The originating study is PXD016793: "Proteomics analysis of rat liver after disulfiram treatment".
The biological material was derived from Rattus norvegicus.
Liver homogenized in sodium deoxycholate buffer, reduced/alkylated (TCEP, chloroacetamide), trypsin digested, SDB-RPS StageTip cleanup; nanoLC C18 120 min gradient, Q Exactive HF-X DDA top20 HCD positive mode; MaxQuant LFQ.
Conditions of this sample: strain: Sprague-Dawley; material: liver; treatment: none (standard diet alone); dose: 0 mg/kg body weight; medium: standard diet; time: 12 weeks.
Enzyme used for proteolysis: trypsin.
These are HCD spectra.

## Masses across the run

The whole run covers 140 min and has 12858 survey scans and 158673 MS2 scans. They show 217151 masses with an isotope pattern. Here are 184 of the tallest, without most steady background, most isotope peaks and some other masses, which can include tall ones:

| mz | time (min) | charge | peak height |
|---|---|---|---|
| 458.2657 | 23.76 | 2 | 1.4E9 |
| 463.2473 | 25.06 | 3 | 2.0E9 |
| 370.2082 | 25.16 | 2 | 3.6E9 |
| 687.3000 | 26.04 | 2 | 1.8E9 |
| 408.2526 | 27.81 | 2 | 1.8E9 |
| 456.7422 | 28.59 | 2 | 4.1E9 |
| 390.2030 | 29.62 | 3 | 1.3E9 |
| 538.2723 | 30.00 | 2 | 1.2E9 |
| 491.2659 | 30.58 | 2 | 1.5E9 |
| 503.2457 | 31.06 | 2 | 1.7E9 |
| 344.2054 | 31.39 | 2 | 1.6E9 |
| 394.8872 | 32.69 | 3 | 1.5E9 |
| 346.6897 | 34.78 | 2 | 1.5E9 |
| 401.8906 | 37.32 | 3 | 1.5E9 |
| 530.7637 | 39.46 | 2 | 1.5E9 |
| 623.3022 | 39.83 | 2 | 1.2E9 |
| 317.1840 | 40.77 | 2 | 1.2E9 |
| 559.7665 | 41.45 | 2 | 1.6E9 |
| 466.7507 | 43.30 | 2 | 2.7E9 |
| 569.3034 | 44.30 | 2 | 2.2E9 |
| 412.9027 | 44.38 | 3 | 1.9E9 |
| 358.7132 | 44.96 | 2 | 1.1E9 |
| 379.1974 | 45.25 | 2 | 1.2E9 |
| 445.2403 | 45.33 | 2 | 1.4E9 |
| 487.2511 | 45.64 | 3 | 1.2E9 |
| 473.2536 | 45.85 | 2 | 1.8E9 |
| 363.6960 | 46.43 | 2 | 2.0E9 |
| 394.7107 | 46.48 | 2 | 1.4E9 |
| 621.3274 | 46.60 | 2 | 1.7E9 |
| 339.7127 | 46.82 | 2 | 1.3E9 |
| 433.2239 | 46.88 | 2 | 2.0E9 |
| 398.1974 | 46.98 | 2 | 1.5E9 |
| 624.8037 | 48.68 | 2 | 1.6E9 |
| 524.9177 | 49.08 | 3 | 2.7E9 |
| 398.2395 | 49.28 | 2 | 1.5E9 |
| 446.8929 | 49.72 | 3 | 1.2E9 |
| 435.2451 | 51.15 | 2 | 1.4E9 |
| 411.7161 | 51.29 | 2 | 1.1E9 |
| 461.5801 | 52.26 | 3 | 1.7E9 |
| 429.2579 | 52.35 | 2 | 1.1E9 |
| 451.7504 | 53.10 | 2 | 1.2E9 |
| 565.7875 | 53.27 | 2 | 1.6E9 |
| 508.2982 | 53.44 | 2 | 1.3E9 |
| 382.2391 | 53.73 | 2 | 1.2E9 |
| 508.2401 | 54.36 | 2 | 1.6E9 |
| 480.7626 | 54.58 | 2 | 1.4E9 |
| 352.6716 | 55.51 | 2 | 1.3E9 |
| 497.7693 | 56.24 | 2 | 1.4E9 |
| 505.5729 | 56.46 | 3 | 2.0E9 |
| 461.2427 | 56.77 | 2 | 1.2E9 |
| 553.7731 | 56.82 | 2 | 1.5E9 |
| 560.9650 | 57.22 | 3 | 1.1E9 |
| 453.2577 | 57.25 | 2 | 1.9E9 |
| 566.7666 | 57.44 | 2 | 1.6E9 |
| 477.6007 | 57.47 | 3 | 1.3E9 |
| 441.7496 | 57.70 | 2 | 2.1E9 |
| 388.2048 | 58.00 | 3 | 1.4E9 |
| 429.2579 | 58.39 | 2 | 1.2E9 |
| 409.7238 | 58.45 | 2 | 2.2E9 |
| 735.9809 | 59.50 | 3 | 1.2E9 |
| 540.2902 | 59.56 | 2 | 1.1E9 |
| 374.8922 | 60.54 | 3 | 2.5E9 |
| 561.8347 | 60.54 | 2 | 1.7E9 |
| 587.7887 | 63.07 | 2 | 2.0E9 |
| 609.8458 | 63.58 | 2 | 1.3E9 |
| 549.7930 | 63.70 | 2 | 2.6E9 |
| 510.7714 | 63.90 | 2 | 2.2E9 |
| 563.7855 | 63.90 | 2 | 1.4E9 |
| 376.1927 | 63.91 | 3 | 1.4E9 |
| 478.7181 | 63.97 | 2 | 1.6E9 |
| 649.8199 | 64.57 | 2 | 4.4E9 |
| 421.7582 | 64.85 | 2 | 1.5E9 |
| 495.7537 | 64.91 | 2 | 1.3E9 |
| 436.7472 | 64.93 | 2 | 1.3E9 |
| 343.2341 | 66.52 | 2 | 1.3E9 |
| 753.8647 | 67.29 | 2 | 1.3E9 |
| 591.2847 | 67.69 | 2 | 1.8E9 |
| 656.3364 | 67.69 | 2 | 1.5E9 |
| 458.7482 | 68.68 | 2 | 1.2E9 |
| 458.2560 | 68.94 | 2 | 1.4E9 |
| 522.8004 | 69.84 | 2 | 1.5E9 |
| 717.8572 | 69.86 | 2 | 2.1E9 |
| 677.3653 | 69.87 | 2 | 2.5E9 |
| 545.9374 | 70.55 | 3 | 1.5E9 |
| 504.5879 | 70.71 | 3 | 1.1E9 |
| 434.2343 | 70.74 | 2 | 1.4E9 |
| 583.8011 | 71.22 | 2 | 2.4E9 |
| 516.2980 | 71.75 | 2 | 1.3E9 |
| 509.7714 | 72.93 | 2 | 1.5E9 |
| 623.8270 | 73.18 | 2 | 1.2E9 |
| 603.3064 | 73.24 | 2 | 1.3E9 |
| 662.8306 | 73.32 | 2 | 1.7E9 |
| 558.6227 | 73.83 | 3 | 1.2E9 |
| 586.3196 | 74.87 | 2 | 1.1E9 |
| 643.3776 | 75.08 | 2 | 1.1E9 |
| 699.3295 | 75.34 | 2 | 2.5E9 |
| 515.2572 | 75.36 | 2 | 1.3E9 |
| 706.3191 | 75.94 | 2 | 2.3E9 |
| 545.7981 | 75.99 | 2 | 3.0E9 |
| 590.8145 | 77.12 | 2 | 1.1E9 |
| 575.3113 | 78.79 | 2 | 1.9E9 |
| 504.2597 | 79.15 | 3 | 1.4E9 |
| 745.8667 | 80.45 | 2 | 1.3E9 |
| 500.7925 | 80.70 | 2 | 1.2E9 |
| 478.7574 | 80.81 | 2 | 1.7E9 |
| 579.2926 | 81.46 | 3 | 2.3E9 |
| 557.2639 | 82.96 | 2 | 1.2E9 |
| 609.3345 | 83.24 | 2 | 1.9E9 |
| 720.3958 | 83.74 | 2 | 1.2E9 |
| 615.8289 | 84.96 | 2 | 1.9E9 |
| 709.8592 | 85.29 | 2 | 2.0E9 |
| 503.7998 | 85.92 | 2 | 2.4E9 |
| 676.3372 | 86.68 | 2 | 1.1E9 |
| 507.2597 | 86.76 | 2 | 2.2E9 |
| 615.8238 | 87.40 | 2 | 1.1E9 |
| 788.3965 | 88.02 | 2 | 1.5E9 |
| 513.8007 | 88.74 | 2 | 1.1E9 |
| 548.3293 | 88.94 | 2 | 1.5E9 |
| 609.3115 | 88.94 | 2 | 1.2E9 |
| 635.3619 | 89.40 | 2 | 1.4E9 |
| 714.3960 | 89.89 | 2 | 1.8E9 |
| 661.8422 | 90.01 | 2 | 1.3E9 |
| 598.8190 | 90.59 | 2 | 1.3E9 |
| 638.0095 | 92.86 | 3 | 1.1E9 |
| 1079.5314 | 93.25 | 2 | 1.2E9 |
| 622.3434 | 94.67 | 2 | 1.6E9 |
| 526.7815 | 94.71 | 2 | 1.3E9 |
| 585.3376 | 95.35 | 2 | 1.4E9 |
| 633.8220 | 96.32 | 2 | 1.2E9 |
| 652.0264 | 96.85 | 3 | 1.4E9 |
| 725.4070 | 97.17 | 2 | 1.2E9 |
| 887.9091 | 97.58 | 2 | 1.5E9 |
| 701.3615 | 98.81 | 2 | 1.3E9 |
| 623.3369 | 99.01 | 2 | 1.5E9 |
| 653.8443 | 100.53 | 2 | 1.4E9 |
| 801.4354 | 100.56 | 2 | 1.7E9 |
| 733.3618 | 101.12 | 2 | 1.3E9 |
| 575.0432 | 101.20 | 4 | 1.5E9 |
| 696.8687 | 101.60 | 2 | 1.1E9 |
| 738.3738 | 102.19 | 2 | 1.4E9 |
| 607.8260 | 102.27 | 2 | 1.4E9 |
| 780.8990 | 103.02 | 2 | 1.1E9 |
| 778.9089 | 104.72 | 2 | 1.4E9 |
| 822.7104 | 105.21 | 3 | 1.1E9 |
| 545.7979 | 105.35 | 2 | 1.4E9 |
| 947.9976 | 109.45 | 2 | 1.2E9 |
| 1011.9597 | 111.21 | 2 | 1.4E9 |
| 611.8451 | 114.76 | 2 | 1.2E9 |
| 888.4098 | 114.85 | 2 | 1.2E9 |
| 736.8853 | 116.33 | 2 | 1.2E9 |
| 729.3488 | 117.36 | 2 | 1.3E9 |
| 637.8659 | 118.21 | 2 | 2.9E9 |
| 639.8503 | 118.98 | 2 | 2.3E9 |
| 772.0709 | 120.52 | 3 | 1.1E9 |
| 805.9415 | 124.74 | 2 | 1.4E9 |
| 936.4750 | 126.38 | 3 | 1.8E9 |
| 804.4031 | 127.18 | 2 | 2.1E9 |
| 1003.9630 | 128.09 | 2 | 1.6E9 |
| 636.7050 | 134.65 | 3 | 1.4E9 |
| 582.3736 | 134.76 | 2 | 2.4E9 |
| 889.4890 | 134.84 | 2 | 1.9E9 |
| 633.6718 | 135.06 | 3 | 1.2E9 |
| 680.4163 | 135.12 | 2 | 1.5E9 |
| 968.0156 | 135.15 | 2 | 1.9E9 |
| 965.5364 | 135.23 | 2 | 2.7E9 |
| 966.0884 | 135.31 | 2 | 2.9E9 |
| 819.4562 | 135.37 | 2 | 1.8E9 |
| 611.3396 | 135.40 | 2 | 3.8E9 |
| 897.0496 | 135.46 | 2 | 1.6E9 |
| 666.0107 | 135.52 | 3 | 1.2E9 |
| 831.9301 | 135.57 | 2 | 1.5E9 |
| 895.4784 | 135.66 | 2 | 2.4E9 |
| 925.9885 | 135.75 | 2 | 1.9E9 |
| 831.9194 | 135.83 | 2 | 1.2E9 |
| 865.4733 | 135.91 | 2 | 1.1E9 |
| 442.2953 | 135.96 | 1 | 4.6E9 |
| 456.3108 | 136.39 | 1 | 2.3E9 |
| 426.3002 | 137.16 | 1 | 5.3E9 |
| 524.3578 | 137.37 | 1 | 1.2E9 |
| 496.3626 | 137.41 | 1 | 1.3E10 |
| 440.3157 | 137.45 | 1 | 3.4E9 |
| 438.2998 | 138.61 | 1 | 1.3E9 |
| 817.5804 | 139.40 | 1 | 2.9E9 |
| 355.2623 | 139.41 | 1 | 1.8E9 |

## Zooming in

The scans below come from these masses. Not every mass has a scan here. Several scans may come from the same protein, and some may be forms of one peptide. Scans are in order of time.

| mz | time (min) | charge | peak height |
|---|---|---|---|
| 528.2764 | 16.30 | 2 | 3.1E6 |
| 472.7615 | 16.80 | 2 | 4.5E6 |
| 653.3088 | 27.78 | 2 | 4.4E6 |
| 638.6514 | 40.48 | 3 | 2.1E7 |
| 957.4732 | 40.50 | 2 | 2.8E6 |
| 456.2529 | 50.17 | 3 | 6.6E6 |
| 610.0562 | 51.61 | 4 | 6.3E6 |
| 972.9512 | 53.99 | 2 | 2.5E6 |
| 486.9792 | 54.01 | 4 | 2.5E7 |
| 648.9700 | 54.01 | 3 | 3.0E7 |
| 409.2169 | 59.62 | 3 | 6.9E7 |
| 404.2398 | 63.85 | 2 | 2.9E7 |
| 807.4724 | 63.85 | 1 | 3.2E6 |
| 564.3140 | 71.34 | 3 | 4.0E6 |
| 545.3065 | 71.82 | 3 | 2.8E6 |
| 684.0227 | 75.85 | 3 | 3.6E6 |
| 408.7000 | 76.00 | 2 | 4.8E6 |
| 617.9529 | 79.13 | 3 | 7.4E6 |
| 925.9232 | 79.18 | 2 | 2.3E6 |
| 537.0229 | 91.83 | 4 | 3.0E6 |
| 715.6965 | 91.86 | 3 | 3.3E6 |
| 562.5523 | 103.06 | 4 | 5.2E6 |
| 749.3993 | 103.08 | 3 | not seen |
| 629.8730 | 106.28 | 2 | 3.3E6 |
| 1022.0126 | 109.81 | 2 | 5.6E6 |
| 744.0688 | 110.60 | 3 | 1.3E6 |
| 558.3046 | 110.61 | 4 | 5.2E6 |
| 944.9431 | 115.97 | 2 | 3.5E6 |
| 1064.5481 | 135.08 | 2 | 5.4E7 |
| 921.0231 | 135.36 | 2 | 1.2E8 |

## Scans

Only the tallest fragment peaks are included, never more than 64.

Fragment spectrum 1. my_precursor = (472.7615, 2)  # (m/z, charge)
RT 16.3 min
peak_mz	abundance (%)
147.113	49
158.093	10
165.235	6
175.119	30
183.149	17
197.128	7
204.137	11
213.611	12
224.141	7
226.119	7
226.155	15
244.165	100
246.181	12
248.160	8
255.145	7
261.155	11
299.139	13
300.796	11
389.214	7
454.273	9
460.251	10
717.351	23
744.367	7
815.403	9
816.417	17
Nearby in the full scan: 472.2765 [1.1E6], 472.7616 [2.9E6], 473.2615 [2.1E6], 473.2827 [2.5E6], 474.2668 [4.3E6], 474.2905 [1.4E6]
Matched peaks: 147.11 [y1] | 204.14 [y2] | 389.21 [y4] | 460.25 [y5] | 717.35 [y8] | 816.42 [y9]
Likeliest peptide: KVDAAAGQGK
Estimated confidence: very strong
From: Ribosome-binding protein 1 (Rrbp1, F1M853)

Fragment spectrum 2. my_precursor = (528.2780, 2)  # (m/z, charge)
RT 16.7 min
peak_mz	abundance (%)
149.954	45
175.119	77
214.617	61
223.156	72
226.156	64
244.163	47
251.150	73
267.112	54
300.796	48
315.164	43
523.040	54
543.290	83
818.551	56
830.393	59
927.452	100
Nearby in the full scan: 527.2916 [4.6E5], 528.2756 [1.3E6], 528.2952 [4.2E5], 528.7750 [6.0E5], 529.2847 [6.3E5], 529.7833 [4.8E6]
Matched peaks: 226.16 [b2] | 315.16 [y3-NH3] | 543.29 [y5] | 830.39 [y8] | 927.45 [y9]
Likeliest peptide: KPEGTPNQGK
Estimated confidence: strong
From: Ribosome-binding protein 1 (Rrbp1, F1M853)

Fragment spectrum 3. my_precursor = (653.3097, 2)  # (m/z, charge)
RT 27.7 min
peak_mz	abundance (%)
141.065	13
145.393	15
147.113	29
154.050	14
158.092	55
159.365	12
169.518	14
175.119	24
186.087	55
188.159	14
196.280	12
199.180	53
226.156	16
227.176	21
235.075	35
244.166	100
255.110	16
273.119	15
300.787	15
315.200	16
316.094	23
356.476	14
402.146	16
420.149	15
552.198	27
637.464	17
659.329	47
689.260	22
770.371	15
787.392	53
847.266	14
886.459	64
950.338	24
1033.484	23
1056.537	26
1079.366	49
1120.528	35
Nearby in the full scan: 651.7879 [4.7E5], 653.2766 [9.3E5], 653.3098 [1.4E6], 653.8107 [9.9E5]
Matched peaks: 147.11 [y1] | 158.09 [a2] | 186.09 [b2] | 226.16 [y2-H2O] | 235.08 [SM(+15.99) internal] | 244.17 [y2] | 255.11 [b3-H2O] | 273.12 [b3] | 315.20 [y3] | 402.15 [b4-H2O] | 420.15 [b4] | 659.33 [y6] | 770.37 [y7-NH3] | 787.39 [y7] | 886.46 [y8] | 1033.48 [y9] | 1120.53 [y10]
Likeliest peptide: NASM(+15.99)VQSQEAPK
Estimated confidence: very strong
From: Ribosome-binding protein 1 (Rrbp1, F1M853)

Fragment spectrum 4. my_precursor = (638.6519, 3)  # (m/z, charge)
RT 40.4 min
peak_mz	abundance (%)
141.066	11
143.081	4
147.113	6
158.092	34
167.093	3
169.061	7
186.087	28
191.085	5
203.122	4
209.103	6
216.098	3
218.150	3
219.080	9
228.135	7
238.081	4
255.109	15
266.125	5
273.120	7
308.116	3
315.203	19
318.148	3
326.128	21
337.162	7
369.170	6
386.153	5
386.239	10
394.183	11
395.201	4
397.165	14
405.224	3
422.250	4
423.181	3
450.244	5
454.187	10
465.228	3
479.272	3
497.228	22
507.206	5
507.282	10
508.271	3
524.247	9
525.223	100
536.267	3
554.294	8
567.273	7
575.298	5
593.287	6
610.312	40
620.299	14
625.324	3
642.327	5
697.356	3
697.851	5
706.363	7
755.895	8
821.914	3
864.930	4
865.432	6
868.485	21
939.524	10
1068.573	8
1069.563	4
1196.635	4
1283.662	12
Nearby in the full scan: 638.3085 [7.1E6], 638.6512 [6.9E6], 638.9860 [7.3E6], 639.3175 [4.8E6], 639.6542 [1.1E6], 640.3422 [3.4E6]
Against scan 3, the neutral mass is about 608.33 Da heavier. Recurring here: scan 3's b2, b3 and y1.
Matched peaks: 147.11 [y1] | 158.09 [a2] | 169.06 [b2-NH3] | 186.09 [b2] | 218.15 [y2] | 255.11 [b3-H2O] | 273.12 [b3] | 315.20 [y3] | 318.15 [SMV internal] | 386.15 [b4-H2O] | 386.24 [y4] | 554.29 [PKQEA internal] | 625.32 [y6-H2O] | 642.33 [y12(2+)] | 697.36 [y13-H2O(2+)] | 697.85 [y13-NH3(2+)] | 706.36 [y13(2+)] | 755.90 [y14(2+)] | 864.93 [y16(2+)] | 865.43 [y16(2+) iso1] | 868.49 [y8] | 939.52 [y9] | 1068.57 [y10] | 1196.64 [y11] | 1283.66 [y12]
Likeliest peptide: NASMVQSQEAPKQEAPAK
Estimated confidence: very strong
From: Ribosome-binding protein 1 (Rrbp1, F1M853)

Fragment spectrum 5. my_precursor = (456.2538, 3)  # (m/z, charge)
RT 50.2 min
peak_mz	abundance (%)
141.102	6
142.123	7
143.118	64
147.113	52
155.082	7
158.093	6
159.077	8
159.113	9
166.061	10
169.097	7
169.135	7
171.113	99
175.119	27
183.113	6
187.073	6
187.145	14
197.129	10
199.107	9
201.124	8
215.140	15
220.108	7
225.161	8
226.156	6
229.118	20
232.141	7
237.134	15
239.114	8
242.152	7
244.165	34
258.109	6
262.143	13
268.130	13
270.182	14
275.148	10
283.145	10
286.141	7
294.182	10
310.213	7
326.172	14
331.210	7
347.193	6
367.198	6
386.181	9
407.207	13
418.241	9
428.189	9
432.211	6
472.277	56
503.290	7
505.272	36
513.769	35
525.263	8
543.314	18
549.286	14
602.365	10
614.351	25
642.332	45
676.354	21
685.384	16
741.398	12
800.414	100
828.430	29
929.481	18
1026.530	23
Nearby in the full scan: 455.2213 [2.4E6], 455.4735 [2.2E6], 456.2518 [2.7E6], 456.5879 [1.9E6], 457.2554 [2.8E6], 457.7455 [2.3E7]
Matched peaks: 143.12 [a2] | 158.09 [y1-NH3] | 171.11 [b2] | 175.12 [y1] | 232.14 [y2] | 268.13 [PTS-H2O internal] | 270.18 [b3] | 286.14 [PTS internal] | 331.21 [y3] | 418.24 [y4] | 505.27 [y5] | 513.77 [y10(2+)] | 549.29 [y11(2+)] | 642.33 [y6] | 741.40 [y7] | 828.43 [y8] | 929.48 [y9] | 1026.53 [y10]
Likeliest peptide: VAVAPTSVHSSVGR
Estimated confidence: very strong
From: Ribosome-binding protein 1 (Rrbp1, F1M853)

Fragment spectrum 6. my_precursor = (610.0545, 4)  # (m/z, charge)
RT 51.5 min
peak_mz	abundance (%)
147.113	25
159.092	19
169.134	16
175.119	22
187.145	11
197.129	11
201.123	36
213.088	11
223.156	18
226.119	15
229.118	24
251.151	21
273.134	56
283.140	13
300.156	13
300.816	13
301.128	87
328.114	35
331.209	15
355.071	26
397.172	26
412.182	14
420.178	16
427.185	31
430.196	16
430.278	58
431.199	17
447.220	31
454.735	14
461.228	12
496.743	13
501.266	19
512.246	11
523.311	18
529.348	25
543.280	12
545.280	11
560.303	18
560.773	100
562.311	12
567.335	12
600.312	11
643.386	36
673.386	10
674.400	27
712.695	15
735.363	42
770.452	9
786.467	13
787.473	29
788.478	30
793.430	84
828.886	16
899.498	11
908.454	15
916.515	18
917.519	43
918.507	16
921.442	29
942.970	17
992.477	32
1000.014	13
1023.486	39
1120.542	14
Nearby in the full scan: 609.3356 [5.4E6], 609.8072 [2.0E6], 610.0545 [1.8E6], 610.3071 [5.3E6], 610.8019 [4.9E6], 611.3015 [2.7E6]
Matched peaks: 175.12 [y1] | 273.13 [a2] | 301.13 [b2] | 331.21 [y3] | 420.18 [b3-H2O] | 430.28 [y4] | 529.35 [y5] | 545.28 [RPQY internal] | 560.77 [b9-H2O(2+)] | 643.39 [y6] | 735.36 [b18(3+)] | 942.97 [y16(2+)] | 1120.54 [b9-H2O]
Likeliest peptide: HYHLSSQERPQYEHNVVVGR as its M+2 isotope
Estimated confidence: strong
From: SEC14-like lipid binding 4 (Sec14l4, D3ZUU8)

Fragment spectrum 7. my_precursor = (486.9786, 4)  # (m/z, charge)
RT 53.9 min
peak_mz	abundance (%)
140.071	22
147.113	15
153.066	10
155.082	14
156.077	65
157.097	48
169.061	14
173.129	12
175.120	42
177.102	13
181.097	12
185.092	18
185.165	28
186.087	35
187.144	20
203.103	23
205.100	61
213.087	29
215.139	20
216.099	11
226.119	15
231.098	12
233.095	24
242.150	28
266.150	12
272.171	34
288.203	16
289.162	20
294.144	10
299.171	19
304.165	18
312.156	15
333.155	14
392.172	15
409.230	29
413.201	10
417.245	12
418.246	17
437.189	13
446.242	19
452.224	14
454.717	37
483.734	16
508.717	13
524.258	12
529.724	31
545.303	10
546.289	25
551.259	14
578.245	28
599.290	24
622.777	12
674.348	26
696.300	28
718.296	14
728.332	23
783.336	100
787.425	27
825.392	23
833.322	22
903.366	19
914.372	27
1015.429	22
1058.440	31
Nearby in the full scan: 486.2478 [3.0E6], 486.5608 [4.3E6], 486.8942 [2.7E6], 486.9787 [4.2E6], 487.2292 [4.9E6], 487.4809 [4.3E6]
Matched peaks: 156.08 [y1] | 242.15 [b2] | 299.17 [b3] | 418.25 [a4] | 437.19 [y4] | 446.24 [b4] | 529.72 [y10(2+)] | 545.30 [b5] | 578.25 [y11(2+)] | 718.30 [y7] | 833.32 [y8] | 1058.44 [y10]
Likeliest peptide: LQGFVSTGPPQDSGHSGHH
Estimated confidence: very strong
From: SEC14-like lipid binding 4 (Sec14l4, D3ZUU8)

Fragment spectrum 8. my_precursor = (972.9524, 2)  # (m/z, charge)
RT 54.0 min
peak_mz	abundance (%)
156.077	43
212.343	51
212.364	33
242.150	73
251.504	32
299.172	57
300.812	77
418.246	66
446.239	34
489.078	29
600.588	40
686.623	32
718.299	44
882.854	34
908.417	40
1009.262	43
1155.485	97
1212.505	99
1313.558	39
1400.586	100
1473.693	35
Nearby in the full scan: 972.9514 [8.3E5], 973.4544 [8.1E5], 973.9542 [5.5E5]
Same neutral mass as scan 7, in a different charge state and at about the same time. Shared peaks include that scan's b2, b3, b4, y1 and y7.
Matched peaks: 156.08 [y1] | 242.15 [b2] | 299.17 [b3] | 418.25 [a4] | 446.24 [b4] | 718.30 [y7] | 1155.49 [y11] | 1212.51 [y12] | 1313.56 [y13] | 1400.59 [y14]
Likeliest peptide: LQGFVSTGPPQDSGHSGHH
Estimated confidence: very strong
From: SEC14-like lipid binding 4 (Sec14l4, D3ZUU8)

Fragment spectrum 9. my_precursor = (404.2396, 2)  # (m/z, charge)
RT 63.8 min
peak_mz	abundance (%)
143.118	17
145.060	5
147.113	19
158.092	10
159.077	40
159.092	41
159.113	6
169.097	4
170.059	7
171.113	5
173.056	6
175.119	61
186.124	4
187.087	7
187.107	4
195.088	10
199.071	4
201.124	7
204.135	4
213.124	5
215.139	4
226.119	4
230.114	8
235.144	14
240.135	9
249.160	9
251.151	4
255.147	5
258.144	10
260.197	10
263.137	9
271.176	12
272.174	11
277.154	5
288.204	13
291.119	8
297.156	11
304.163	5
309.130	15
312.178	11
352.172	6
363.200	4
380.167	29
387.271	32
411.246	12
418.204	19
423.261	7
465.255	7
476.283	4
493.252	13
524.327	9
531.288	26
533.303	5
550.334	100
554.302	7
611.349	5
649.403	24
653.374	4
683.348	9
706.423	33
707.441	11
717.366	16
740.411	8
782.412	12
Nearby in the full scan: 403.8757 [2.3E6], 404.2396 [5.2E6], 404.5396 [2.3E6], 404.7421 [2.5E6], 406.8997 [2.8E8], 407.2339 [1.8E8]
Matched peaks: 158.09 [y1-NH3] | 159.08 [b2] | 175.12 [y1] | 235.14 [VY-CO internal] | 240.14 [b3-H2O] | 258.14 [b3] | 263.14 [VY internal] | 271.18 [y2-NH3] | 288.20 [y2] | 387.27 [y3] | 533.30 [y4-NH3] | 550.33 [y4] | 649.40 [y5] | 706.42 [y6]
Likeliest peptide: TGVYVLR
Estimated confidence: very strong
From: SEC14-like lipid binding 4 (Sec14l4, D3ZUU8)
Looks chimeric with: HGNALWLNER (3+, m/z 403.88): 195.09 [b2] | 304.16 [y2] | 309.13 [b3] | 380.17 [b4] | 418.20 [y3] | 493.25 [b5] | 531.29 [y4] | 717.37 [y5]

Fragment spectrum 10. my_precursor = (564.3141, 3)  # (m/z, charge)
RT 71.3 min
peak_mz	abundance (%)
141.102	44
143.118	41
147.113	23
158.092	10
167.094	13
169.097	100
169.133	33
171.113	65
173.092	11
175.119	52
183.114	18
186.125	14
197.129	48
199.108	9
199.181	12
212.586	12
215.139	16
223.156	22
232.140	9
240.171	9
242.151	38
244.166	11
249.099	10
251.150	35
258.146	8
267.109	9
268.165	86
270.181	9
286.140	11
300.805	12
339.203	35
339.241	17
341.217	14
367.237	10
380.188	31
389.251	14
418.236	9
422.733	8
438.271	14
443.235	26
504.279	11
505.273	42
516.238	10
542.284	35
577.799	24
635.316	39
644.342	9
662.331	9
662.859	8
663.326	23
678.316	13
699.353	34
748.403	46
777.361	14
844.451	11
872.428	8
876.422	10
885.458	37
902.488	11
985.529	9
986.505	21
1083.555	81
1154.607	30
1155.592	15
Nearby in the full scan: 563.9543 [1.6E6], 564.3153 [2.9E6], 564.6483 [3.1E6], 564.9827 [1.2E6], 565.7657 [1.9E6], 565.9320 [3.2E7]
Relative to scan 5, this peptide measures about 324.18 Da heavier. The peaks in common include scan 5's y1, y2, y4 and y5.
Matched peaks: 141.10 [PA-CO internal] | 143.12 [AV-CO internal] | 158.09 [y1-NH3] | 169.10 [PA internal] | 169.13 [a2] | 171.11 [AV internal] | 175.12 [y1] | 197.13 [b2] | 199.11 [PT internal] | 232.14 [y2] | 240.17 [a3] | 242.15 [AVA internal] | 268.17 [b3] | 270.18 [VAV internal] | 286.14 [PTS internal] | 339.20 [PAVA internal] | 339.24 [a4] | 341.22 [AVAV internal] | 367.24 [b4] | 418.24 [y4] | 438.27 [b5] | 443.24 [y8(2+)] | 505.27 [y5] | 542.28 [y10(2+)] | 577.80 [y11(2+)] | 662.86 [y13(2+)] | 699.35 [y6] | 885.46 [y8] | 986.51 [y9] | 1083.56 [y10] | 1154.61 [y11]
Likeliest peptide: VPAVAVAPTSVH(+57.02)SSVGR
Estimated confidence: strong
From: Ribosome-binding protein 1 (Rrbp1, F1M853)

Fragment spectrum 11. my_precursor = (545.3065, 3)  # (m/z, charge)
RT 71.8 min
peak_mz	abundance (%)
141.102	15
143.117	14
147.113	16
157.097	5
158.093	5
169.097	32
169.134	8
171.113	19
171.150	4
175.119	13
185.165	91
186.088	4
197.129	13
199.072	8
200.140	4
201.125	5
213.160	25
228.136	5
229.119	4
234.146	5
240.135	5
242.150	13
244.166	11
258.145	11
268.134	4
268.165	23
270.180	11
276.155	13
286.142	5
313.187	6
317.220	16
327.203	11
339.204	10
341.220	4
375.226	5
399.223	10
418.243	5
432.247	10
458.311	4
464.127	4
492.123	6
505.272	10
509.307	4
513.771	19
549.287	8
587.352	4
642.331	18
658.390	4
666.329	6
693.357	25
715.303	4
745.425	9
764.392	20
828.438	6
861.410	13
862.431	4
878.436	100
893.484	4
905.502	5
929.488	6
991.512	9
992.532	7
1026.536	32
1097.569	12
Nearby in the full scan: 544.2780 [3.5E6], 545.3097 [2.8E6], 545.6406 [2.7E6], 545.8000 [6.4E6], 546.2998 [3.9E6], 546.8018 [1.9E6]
Relative to scan 10, the neutral mass is about 57.02 Da lighter. Recurring here: that scan's b2, b3, y1, y4 and y5. Shifted by that mass, divided by the ion's charge: scan 10's y6 to 642.33, y8 to 828.44, y9 to 929.49, y10 to 1026.54, y10(2+) to 513.77.
Matched peaks: 158.09 [y1-NH3] | 169.13 [a2] | 175.12 [y1] | 197.13 [b2] | 242.15 [AVA internal] | 268.17 [b3] | 270.18 [VAV internal] | 286.14 [PTS internal] | 339.20 [PAVA internal] | 341.22 [AVAV internal] | 418.24 [y4] | 505.27 [y5] | 509.31 [PAVAVA internal] | 513.77 [y10(2+)] | 549.29 [y11(2+)] | 642.33 [y6] | 828.44 [y8] | 929.49 [y9] | 1026.54 [y10] | 1097.57 [y11]
Likeliest peptide: VPAVAVAPTSVHSSVGR
Estimated confidence: very strong
From: Ribosome-binding protein 1 (Rrbp1, F1M853)
Looks chimeric with: VINAFNDGLK (2+, m/z 545.80): 147.11 [y1] | 213.16 [b2] | 317.22 [y3] | 327.20 [b3] | 432.25 [y4] | 693.36 [y6] | 764.39 [y7] | 878.44 [y8]

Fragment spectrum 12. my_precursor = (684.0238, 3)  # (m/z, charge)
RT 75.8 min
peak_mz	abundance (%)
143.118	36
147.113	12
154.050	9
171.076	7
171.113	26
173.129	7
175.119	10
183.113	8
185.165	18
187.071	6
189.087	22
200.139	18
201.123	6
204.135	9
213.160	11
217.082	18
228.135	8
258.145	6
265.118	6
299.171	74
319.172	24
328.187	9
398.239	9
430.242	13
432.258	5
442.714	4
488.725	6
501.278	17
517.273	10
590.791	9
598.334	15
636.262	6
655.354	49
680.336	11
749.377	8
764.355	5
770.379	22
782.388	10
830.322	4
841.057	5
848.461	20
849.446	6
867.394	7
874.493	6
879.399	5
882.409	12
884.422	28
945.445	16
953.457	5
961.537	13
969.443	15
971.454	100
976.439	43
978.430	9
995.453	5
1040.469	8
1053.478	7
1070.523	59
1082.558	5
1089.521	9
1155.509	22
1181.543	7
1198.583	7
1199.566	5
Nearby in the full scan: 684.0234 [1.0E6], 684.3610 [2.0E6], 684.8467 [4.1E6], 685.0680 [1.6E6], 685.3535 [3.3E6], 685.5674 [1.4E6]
Matched peaks: 147.11 [y1] | 258.15 [y2-H2O] | 430.24 [b4-H2O] | 488.73 [y8(2+)] | 636.26 [y5] | 749.38 [b7] | 764.36 [y6] | 848.46 [b8] | 879.40 [y7] | 961.54 [b9] | 976.44 [y8] | 1089.52 [y9]
Likeliest peptide: KVGYTAEVLLPDKAC(+57.02)EEK
Estimated confidence: strong
From: SEC14-like lipid binding 4 (Sec14l4, D3ZUU8)

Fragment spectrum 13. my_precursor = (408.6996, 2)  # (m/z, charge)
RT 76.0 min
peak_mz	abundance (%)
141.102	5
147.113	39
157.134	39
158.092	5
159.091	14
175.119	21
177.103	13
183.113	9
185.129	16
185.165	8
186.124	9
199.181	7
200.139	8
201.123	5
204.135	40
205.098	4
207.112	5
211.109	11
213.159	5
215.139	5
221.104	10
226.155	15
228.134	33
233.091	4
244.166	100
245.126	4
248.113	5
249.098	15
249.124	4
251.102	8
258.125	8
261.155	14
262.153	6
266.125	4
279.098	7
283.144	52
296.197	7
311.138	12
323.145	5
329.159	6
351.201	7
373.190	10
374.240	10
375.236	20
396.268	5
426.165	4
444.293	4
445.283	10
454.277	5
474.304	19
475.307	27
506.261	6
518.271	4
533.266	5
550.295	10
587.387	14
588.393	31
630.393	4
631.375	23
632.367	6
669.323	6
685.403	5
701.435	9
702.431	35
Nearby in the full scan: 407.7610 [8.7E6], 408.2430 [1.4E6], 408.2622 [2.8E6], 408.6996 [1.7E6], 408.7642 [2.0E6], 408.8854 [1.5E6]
Matched peaks: no assignments
Likeliest peptide: no peptide assigned

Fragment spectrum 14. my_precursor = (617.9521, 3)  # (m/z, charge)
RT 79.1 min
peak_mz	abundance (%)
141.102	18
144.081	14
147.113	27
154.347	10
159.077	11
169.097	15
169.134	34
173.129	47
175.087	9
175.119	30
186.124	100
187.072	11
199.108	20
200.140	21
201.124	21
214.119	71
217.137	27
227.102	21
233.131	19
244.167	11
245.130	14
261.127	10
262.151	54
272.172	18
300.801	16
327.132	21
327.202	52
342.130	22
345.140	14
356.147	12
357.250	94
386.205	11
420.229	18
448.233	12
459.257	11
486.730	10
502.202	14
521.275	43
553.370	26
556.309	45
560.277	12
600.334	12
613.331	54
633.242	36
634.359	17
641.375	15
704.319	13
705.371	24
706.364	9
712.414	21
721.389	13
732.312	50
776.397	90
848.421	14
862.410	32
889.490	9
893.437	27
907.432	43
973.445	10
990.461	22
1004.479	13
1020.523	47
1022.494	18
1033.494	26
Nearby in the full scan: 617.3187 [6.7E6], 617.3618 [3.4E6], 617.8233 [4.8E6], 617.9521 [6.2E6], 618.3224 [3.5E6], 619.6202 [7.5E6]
Matched peaks: 147.11 [y1] | 420.23 [y3] | 502.20 [b4] | 521.28 [y4] | 560.28 [y10(2+)] | 633.24 [b5] | 634.36 [y5] | 704.32 [a6] | 721.39 [y6] | 732.31 [b6] | 893.44 [y8] | 1004.48 [y9-H2O] | 1022.49 [y9]
Likeliest peptide: YNSHMVPEDGSLTC(+57.02)LK as its M+1 isotope
Estimated confidence: very strong
From: SEC14-like lipid binding 4 (Sec14l4, D3ZUU8)

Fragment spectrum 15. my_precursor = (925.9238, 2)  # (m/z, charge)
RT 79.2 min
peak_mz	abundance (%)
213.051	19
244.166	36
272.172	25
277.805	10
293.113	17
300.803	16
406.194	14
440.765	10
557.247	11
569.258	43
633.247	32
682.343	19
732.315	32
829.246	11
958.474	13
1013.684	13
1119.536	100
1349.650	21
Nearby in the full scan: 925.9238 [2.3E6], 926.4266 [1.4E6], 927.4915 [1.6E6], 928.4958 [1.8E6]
Matched peaks: 633.25 [b5] | 732.32 [b6] | 1119.54 [y10] | 1349.65 [y12]
Likeliest peptide: YNSHMVPEDGSLTC(+57.02)LK
Estimated confidence: weak
From: SEC14-like lipid binding 4 (Sec14l4, D3ZUU8), if the peptide is right

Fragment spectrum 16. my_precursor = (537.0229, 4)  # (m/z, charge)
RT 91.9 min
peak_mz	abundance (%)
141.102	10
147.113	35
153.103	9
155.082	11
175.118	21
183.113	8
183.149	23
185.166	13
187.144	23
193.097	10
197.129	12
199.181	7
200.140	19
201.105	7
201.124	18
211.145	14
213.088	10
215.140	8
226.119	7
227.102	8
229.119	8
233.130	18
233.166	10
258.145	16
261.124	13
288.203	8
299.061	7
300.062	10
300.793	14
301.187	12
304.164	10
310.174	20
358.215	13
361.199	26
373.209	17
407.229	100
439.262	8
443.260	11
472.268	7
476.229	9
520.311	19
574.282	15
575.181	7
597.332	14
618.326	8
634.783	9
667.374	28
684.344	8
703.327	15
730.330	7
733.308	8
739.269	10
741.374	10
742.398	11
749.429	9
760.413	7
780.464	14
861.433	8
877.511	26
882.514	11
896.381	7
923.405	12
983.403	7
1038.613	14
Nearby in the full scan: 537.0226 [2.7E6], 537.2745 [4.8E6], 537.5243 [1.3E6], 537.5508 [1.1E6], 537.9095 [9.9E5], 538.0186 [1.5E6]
Matched peaks: 147.11 [y1] | 310.17 [y2] | 407.23 [y3] | 439.26 [y7(2+)] | 443.26 [b4] | 520.31 [y4] | 597.33 [b6] | 634.78 [b12(2+)] | 667.37 [y5] | 780.46 [y6] | 877.51 [y7]
Likeliest peptide: KKGEPGPPDC(+57.02)DSPLFLPYK
Estimated confidence: very strong
From: Ribosome-binding protein 1 (Rrbp1, F1M853)
Looks chimeric with: IKPTRPLGLFVGYENSPEK (4+, m/z 537.05): 373.21 [y3] | 574.28 [y5] | 703.33 [y6] | 923.41 [y8]

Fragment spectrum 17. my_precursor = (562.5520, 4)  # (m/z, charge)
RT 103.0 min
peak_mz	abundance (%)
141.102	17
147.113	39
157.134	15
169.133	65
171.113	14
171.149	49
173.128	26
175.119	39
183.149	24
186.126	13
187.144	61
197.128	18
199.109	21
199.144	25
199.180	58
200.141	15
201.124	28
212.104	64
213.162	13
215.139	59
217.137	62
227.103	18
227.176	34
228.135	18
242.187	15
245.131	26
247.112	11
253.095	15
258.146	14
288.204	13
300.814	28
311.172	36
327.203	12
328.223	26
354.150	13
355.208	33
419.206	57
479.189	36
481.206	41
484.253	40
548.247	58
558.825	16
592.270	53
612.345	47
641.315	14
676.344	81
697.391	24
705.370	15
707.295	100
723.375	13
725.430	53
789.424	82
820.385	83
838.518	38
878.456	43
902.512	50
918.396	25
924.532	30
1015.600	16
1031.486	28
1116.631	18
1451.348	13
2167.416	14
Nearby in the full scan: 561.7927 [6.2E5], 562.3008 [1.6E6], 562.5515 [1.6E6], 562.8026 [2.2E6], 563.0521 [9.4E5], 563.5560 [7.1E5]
Matched peaks: 175.12 [y1] | 183.15 [a2] | 311.17 [PNV internal] | 328.22 [TII internal] | 355.21 [y3-CH4SO] | 419.21 [y3] | 479.19 [PEHD internal] | 481.21 [HDLD internal] | 484.25 [y4-CH4SO] | 548.25 [y4] | 558.83 [y9(2+)] | 592.27 [b5] | 612.35 [y5-CH4SO] | 676.34 [y5] | 705.37 [b6] | 707.30 [PEHDLD internal] | 725.43 [y6-CH4SO] | 789.42 [y6] | 820.39 [b7] | 838.52 [y7-CH4SO] | 902.51 [y7] | 1015.60 [y8] | 1031.49 [b9] | 1116.63 [y9]
Likeliest peptide: IPEHDLDPNVTIILKEPM(+15.99)R as its M+1 isotope
Estimated confidence: strong
Next best: IPEHDLDPNVTIILKEP(+15.99)MR as its M+1 isotope - very weak
From: Ribosome-binding protein 1 (Rrbp1, F1M853)

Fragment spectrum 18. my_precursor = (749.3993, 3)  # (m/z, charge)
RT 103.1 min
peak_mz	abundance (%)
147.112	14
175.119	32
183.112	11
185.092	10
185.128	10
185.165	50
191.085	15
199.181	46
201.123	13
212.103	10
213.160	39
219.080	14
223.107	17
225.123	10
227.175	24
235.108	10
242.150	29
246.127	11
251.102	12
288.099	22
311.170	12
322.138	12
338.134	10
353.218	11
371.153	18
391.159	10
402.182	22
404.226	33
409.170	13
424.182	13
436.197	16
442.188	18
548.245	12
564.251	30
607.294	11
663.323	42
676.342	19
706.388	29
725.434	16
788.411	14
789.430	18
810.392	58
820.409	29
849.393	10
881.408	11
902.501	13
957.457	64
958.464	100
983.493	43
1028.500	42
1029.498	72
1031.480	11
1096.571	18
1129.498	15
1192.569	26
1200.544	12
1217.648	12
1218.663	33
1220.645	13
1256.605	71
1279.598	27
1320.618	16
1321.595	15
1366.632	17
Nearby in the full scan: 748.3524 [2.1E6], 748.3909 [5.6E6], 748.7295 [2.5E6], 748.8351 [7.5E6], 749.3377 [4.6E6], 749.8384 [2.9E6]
Matched peaks: 175.12 [y1] | 402.18 [y3-NH3] | 548.25 [y4] | 607.29 [b11-H2O(2+)] | 676.34 [y5] | 725.43 [y6-CH4SO] | 789.43 [y6] | 902.50 [y7] | 1031.48 [b9]
Likeliest peptide: IPEHDLDPNVTIILKEPM(+15.99)R
Estimated confidence: strong
From: Ribosome-binding protein 1 (Rrbp1, F1M853)
Looks chimeric with: MSSYAFFVQTC(+57.02)R (2+, m/z 748.84): 219.08 [b2] | 436.20 [y3] | 564.25 [y4] | 663.32 [y5] | 810.39 [y6] | 957.46 [y7] | 1028.50 [y8]

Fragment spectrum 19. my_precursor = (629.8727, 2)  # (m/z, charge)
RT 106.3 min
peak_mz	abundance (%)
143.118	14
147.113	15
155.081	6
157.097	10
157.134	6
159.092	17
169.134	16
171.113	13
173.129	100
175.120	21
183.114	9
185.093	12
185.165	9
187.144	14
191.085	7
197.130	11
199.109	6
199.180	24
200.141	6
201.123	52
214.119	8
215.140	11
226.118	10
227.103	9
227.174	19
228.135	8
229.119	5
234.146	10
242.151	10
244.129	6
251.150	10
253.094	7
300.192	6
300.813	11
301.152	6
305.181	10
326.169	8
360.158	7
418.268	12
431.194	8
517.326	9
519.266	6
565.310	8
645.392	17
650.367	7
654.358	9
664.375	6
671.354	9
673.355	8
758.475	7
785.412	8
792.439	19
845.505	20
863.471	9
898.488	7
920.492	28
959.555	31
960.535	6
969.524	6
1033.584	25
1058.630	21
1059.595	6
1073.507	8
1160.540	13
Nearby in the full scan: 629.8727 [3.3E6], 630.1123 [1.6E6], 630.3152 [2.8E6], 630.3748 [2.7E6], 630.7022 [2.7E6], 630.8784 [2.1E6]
Matched peaks: 147.11 [y1] | 173.13 [a2] | 183.11 [b2-H2O] | 201.12 [b2] | 234.15 [y2] | 300.19 [b3] | 301.15 [VNS internal] | 305.18 [y3] | 418.27 [y4] | 517.33 [y5] | 645.39 [y6] | 758.48 [y7] | 845.51 [y8] | 959.56 [y9] | 1058.63 [y10]
Likeliest peptide: SIVNSIQVLASK
Estimated confidence: very strong
From: Ribosome-binding protein 1 (Rrbp1, F1M853)

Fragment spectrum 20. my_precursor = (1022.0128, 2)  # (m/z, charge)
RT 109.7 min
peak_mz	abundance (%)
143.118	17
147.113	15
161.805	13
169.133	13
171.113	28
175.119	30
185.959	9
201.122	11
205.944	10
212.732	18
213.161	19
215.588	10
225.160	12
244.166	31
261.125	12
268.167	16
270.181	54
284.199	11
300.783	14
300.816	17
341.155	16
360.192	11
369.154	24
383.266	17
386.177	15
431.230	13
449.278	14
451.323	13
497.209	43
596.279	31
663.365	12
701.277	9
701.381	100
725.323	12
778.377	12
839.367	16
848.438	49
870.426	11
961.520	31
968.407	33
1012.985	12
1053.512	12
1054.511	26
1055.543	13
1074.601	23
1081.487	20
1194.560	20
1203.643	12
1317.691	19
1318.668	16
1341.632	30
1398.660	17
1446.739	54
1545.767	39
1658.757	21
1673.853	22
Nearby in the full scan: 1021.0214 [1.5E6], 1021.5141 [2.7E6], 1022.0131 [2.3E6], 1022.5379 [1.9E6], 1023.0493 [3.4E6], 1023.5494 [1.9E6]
Matched peaks: 175.12 [y1] | 213.16 [VL internal] | 341.16 [a4] | 369.15 [b4] | 497.21 [b5] | 596.28 [b6] | 701.38 [y6] | 725.32 [b7] | 839.37 [b8] | 848.44 [y7] | 961.52 [y8] | 968.41 [b9] | 1012.99 [prec-NH3(2+)] | 1074.60 [y9] | 1081.49 [b10] | 1194.56 [b11] | 1203.64 [y10] | 1317.69 [y11] | 1341.63 [b12] | 1446.74 [y12] | 1673.85 [y14]
Likeliest peptide: GSSHQVENEILFPGC(+57.02)VLR as its M+1 isotope
Estimated confidence: very strong
From: SEC14-like lipid binding 4 (Sec14l4, D3ZUU8)

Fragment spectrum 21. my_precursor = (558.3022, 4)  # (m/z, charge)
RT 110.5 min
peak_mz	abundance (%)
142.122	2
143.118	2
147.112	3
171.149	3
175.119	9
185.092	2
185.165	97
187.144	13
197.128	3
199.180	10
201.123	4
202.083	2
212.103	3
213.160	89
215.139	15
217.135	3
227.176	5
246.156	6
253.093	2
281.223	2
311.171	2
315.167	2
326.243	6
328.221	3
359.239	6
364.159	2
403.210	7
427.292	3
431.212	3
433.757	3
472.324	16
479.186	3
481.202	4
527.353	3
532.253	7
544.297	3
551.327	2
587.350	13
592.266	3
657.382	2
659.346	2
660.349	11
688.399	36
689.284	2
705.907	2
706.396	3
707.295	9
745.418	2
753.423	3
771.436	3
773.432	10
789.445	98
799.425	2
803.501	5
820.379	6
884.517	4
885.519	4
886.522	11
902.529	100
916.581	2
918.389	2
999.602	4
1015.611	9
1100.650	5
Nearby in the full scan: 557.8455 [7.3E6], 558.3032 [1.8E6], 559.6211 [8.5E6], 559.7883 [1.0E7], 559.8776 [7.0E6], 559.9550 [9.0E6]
Against scan 18, the neutral mass is about 16.00 Da lighter. Recurring here: that scan's y1. Shifted by that mass: scan 18's y4 to 532.25, y5 to 660.35, y6 to 773.43, y7 to 886.52.
Matched peaks: 175.12 [y1] | 403.21 [y3] | 532.25 [y4] | 592.27 [b5] | 657.38 [y11(2+)] | 660.35 [y5] | 705.91 [y12(2+)] | 773.43 [y6] | 820.38 [b7] | 886.52 [y7] | 999.60 [y8] | 1100.65 [y9]
Likeliest peptide: IPEHDLDPNVTIILKEPMR
Estimated confidence: strong
From: Ribosome-binding protein 1 (Rrbp1, F1M853)
Looks chimeric with: VLITTDLLAR (2+, m/z 557.85): 213.16 [b2] | 246.16 [y2] | 326.24 [b3] | 359.24 [y3] | 427.29 [b4] | 472.32 [y4] | 587.35 [y5] | 688.40 [y6] | 789.45 [y7] | 902.53 [y8] | 1015.61 [y9]

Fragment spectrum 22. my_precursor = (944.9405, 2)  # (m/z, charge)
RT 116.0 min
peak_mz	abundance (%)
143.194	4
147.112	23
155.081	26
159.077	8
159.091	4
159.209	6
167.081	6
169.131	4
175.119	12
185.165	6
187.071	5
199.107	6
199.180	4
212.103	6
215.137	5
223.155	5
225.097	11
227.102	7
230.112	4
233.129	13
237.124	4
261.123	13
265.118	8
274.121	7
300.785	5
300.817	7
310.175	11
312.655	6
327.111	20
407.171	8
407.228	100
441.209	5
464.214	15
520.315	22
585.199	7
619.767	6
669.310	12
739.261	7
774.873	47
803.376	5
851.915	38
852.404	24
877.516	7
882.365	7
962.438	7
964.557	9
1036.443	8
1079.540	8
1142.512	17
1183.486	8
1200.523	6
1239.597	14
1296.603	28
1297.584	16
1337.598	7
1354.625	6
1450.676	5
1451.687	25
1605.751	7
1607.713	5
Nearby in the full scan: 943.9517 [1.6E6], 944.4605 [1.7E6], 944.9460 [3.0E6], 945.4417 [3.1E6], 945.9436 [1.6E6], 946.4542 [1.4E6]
Compared with scan 16, this peptide measures about 256.20 Da lighter. Recurring here: scan 16's y1, y2, y3, y4 and y7.
Matched peaks: 147.11 [y1] | 155.08 [PG internal] | 159.08 [a2] | 187.07 [b2] | 199.11 [EP-CO internal] | 227.10 [EP internal] | 233.13 [PY-CO internal] | 261.12 [PY internal] | 310.18 [y2] | 407.23 [y3] | 464.21 [PGPPD internal] | 520.32 [y4] | 585.20 [PPDC(+57.02)D internal] | 669.31 [y11-NH3(2+)] | 774.87 [y13(2+)] | 803.38 [y14(2+)] | 851.92 [y15(2+)] | 877.52 [y7] | 964.56 [y8] | 1239.60 [y10] | 1337.60 [y11-NH3] | 1354.63 [y11] | 1451.69 [y12] | 1605.75 [y14]
Likeliest peptide: GEPGPPDC(+57.02)DSPLFLPYK
Estimated confidence: very strong
From: Ribosome-binding protein 1 (Rrbp1, F1M853)

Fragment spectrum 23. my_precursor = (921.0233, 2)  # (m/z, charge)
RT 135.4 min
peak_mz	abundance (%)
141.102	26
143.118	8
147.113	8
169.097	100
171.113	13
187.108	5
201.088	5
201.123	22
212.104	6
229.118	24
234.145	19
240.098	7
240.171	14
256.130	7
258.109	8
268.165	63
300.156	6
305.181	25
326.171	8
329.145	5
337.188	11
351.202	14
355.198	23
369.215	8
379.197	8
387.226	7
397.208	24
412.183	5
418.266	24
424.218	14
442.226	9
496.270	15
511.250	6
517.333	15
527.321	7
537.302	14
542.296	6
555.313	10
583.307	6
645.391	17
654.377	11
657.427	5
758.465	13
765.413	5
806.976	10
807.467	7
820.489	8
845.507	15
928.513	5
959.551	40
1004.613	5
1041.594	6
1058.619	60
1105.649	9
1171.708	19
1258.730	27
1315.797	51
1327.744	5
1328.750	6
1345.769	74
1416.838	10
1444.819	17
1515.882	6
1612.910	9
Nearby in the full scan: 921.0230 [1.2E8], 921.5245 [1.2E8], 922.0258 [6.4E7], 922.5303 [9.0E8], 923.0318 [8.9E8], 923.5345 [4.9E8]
Relative to scan 19, the neutral mass is about 582.30 Da heavier. Recurring here: that scan's y2, y3, y4, y5, y6, y8, y9 and y10.
Matched peaks: 141.10 [PA-CO internal] | 143.12 [AV-CO internal] | 147.11 [y1] | 169.10 [PA internal] | 171.11 [AV internal] | 187.11 [VS internal] | 201.12 [a2] | 229.12 [b2] | 234.15 [y2] | 268.17 [PAV internal] | 305.18 [y3] | 326.17 [b3] | 355.20 [PAVS internal] | 369.22 [a4] | 379.20 [b4-H2O] | 387.23 [VSSI internal] | 397.21 [b4] | 418.27 [y4] | 442.23 [PAVSS internal] | 496.27 [b5] | 517.33 [y5] | 555.31 [a6] | 583.31 [b6] | 645.39 [y6] | 765.41 [b8-H2O] | 806.98 [y16(2+)] | 845.51 [y8] | 959.55 [y9] | 1041.59 [y10-NH3] | 1058.62 [y10] | 1171.71 [y11] | 1258.73 [y12] | 1327.74 [y13-H2O] | 1328.75 [y13-NH3] | 1345.77 [y13] | 1444.82 [y14] | 1515.88 [y15] | 1612.91 [y16]
Likeliest peptide: VEPAVSSIVNSIQVLASK
Estimated confidence: very strong
From: Ribosome-binding protein 1 (Rrbp1, F1M853)

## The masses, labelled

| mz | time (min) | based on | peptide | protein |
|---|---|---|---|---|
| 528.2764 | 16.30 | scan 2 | KPEGTPNQGK | Rrbp1 |
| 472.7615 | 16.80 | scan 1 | KVDAAAGQGK | Rrbp1 |
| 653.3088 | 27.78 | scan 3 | NASM(+15.99)VQSQEAPK | Rrbp1 |
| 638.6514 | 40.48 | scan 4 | NASMVQSQEAPKQEAPAK | Rrbp1 |
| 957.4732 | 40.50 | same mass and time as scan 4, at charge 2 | NASMVQSQEAPKQEAPAK | Rrbp1 |
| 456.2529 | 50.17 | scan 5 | VAVAPTSVHSSVGR | Rrbp1 |
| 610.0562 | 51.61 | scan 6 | HYHLSSQERPQYEHNVVVGR as its M+2 isotope | Sec14l4 |
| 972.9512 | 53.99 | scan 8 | LQGFVSTGPPQDSGHSGHH | Sec14l4 |
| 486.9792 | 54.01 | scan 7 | LQGFVSTGPPQDSGHSGHH | Sec14l4 |
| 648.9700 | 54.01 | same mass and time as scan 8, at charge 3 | LQGFVSTGPPQDSGHSGHH | Sec14l4 |
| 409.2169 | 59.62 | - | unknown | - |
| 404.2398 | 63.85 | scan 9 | TGVYVLR | Sec14l4 |
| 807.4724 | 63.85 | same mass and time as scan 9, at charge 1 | TGVYVLR | Sec14l4 |
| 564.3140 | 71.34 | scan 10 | VPAVAVAPTSVH(+57.02)SSVGR | Rrbp1 |
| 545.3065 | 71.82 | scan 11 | VPAVAVAPTSVHSSVGR | Rrbp1 |
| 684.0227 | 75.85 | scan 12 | KVGYTAEVLLPDKAC(+57.02)EEK | Sec14l4 |
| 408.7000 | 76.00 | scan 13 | unknown | - |
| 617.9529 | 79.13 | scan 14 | YNSHMVPEDGSLTC(+57.02)LK as its M+1 isotope | Sec14l4 |
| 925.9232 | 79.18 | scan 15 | YNSHMVPEDGSLTC(+57.02)LK (uncertain) | Sec14l4, if the peptide is right |
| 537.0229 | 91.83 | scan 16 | KKGEPGPPDC(+57.02)DSPLFLPYK | Rrbp1 |
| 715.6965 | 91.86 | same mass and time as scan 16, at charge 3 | KKGEPGPPDC(+57.02)DSPLFLPYK | Rrbp1 |
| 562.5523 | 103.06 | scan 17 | IPEHDLDPNVTIILKEPM(+15.99)R as its M+1 isotope (site uncertain) | Rrbp1 |
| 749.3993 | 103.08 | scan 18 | IPEHDLDPNVTIILKEPM(+15.99)R | Rrbp1 |
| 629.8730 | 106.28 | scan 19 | SIVNSIQVLASK | Rrbp1 |
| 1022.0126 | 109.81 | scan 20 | GSSHQVENEILFPGC(+57.02)VLR as its M+1 isotope | Sec14l4 |
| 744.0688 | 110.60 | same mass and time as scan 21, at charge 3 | IPEHDLDPNVTIILKEPMR | Rrbp1 |
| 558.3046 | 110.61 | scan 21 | IPEHDLDPNVTIILKEPMR | Rrbp1 |
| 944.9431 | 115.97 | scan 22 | GEPGPPDC(+57.02)DSPLFLPYK | Rrbp1 |
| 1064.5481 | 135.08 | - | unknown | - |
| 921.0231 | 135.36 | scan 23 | VEPAVSSIVNSIQVLASK | Rrbp1 |

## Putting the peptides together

- Scans 1, 2, 3, 4, 5, 10, 11, 16, 17, 18, 19, 21, 22 and 23: 11 peptides of Ribosome-binding protein 1 (Rrbp1, F1M853). These scans cover residues 83-118, 149-166, 421-430, 641-650, 661-678 and 683-701 of its 1453 residues.
- Scans 6, 7, 8, 9, 12, 14 and 20: 6 peptides of SEC14-like lipid binding 4 (Sec14l4, D3ZUU8). These scans cover residues 267-304, 342-364 and 376-412 of its 412 residues. Scan 15 may belong here too.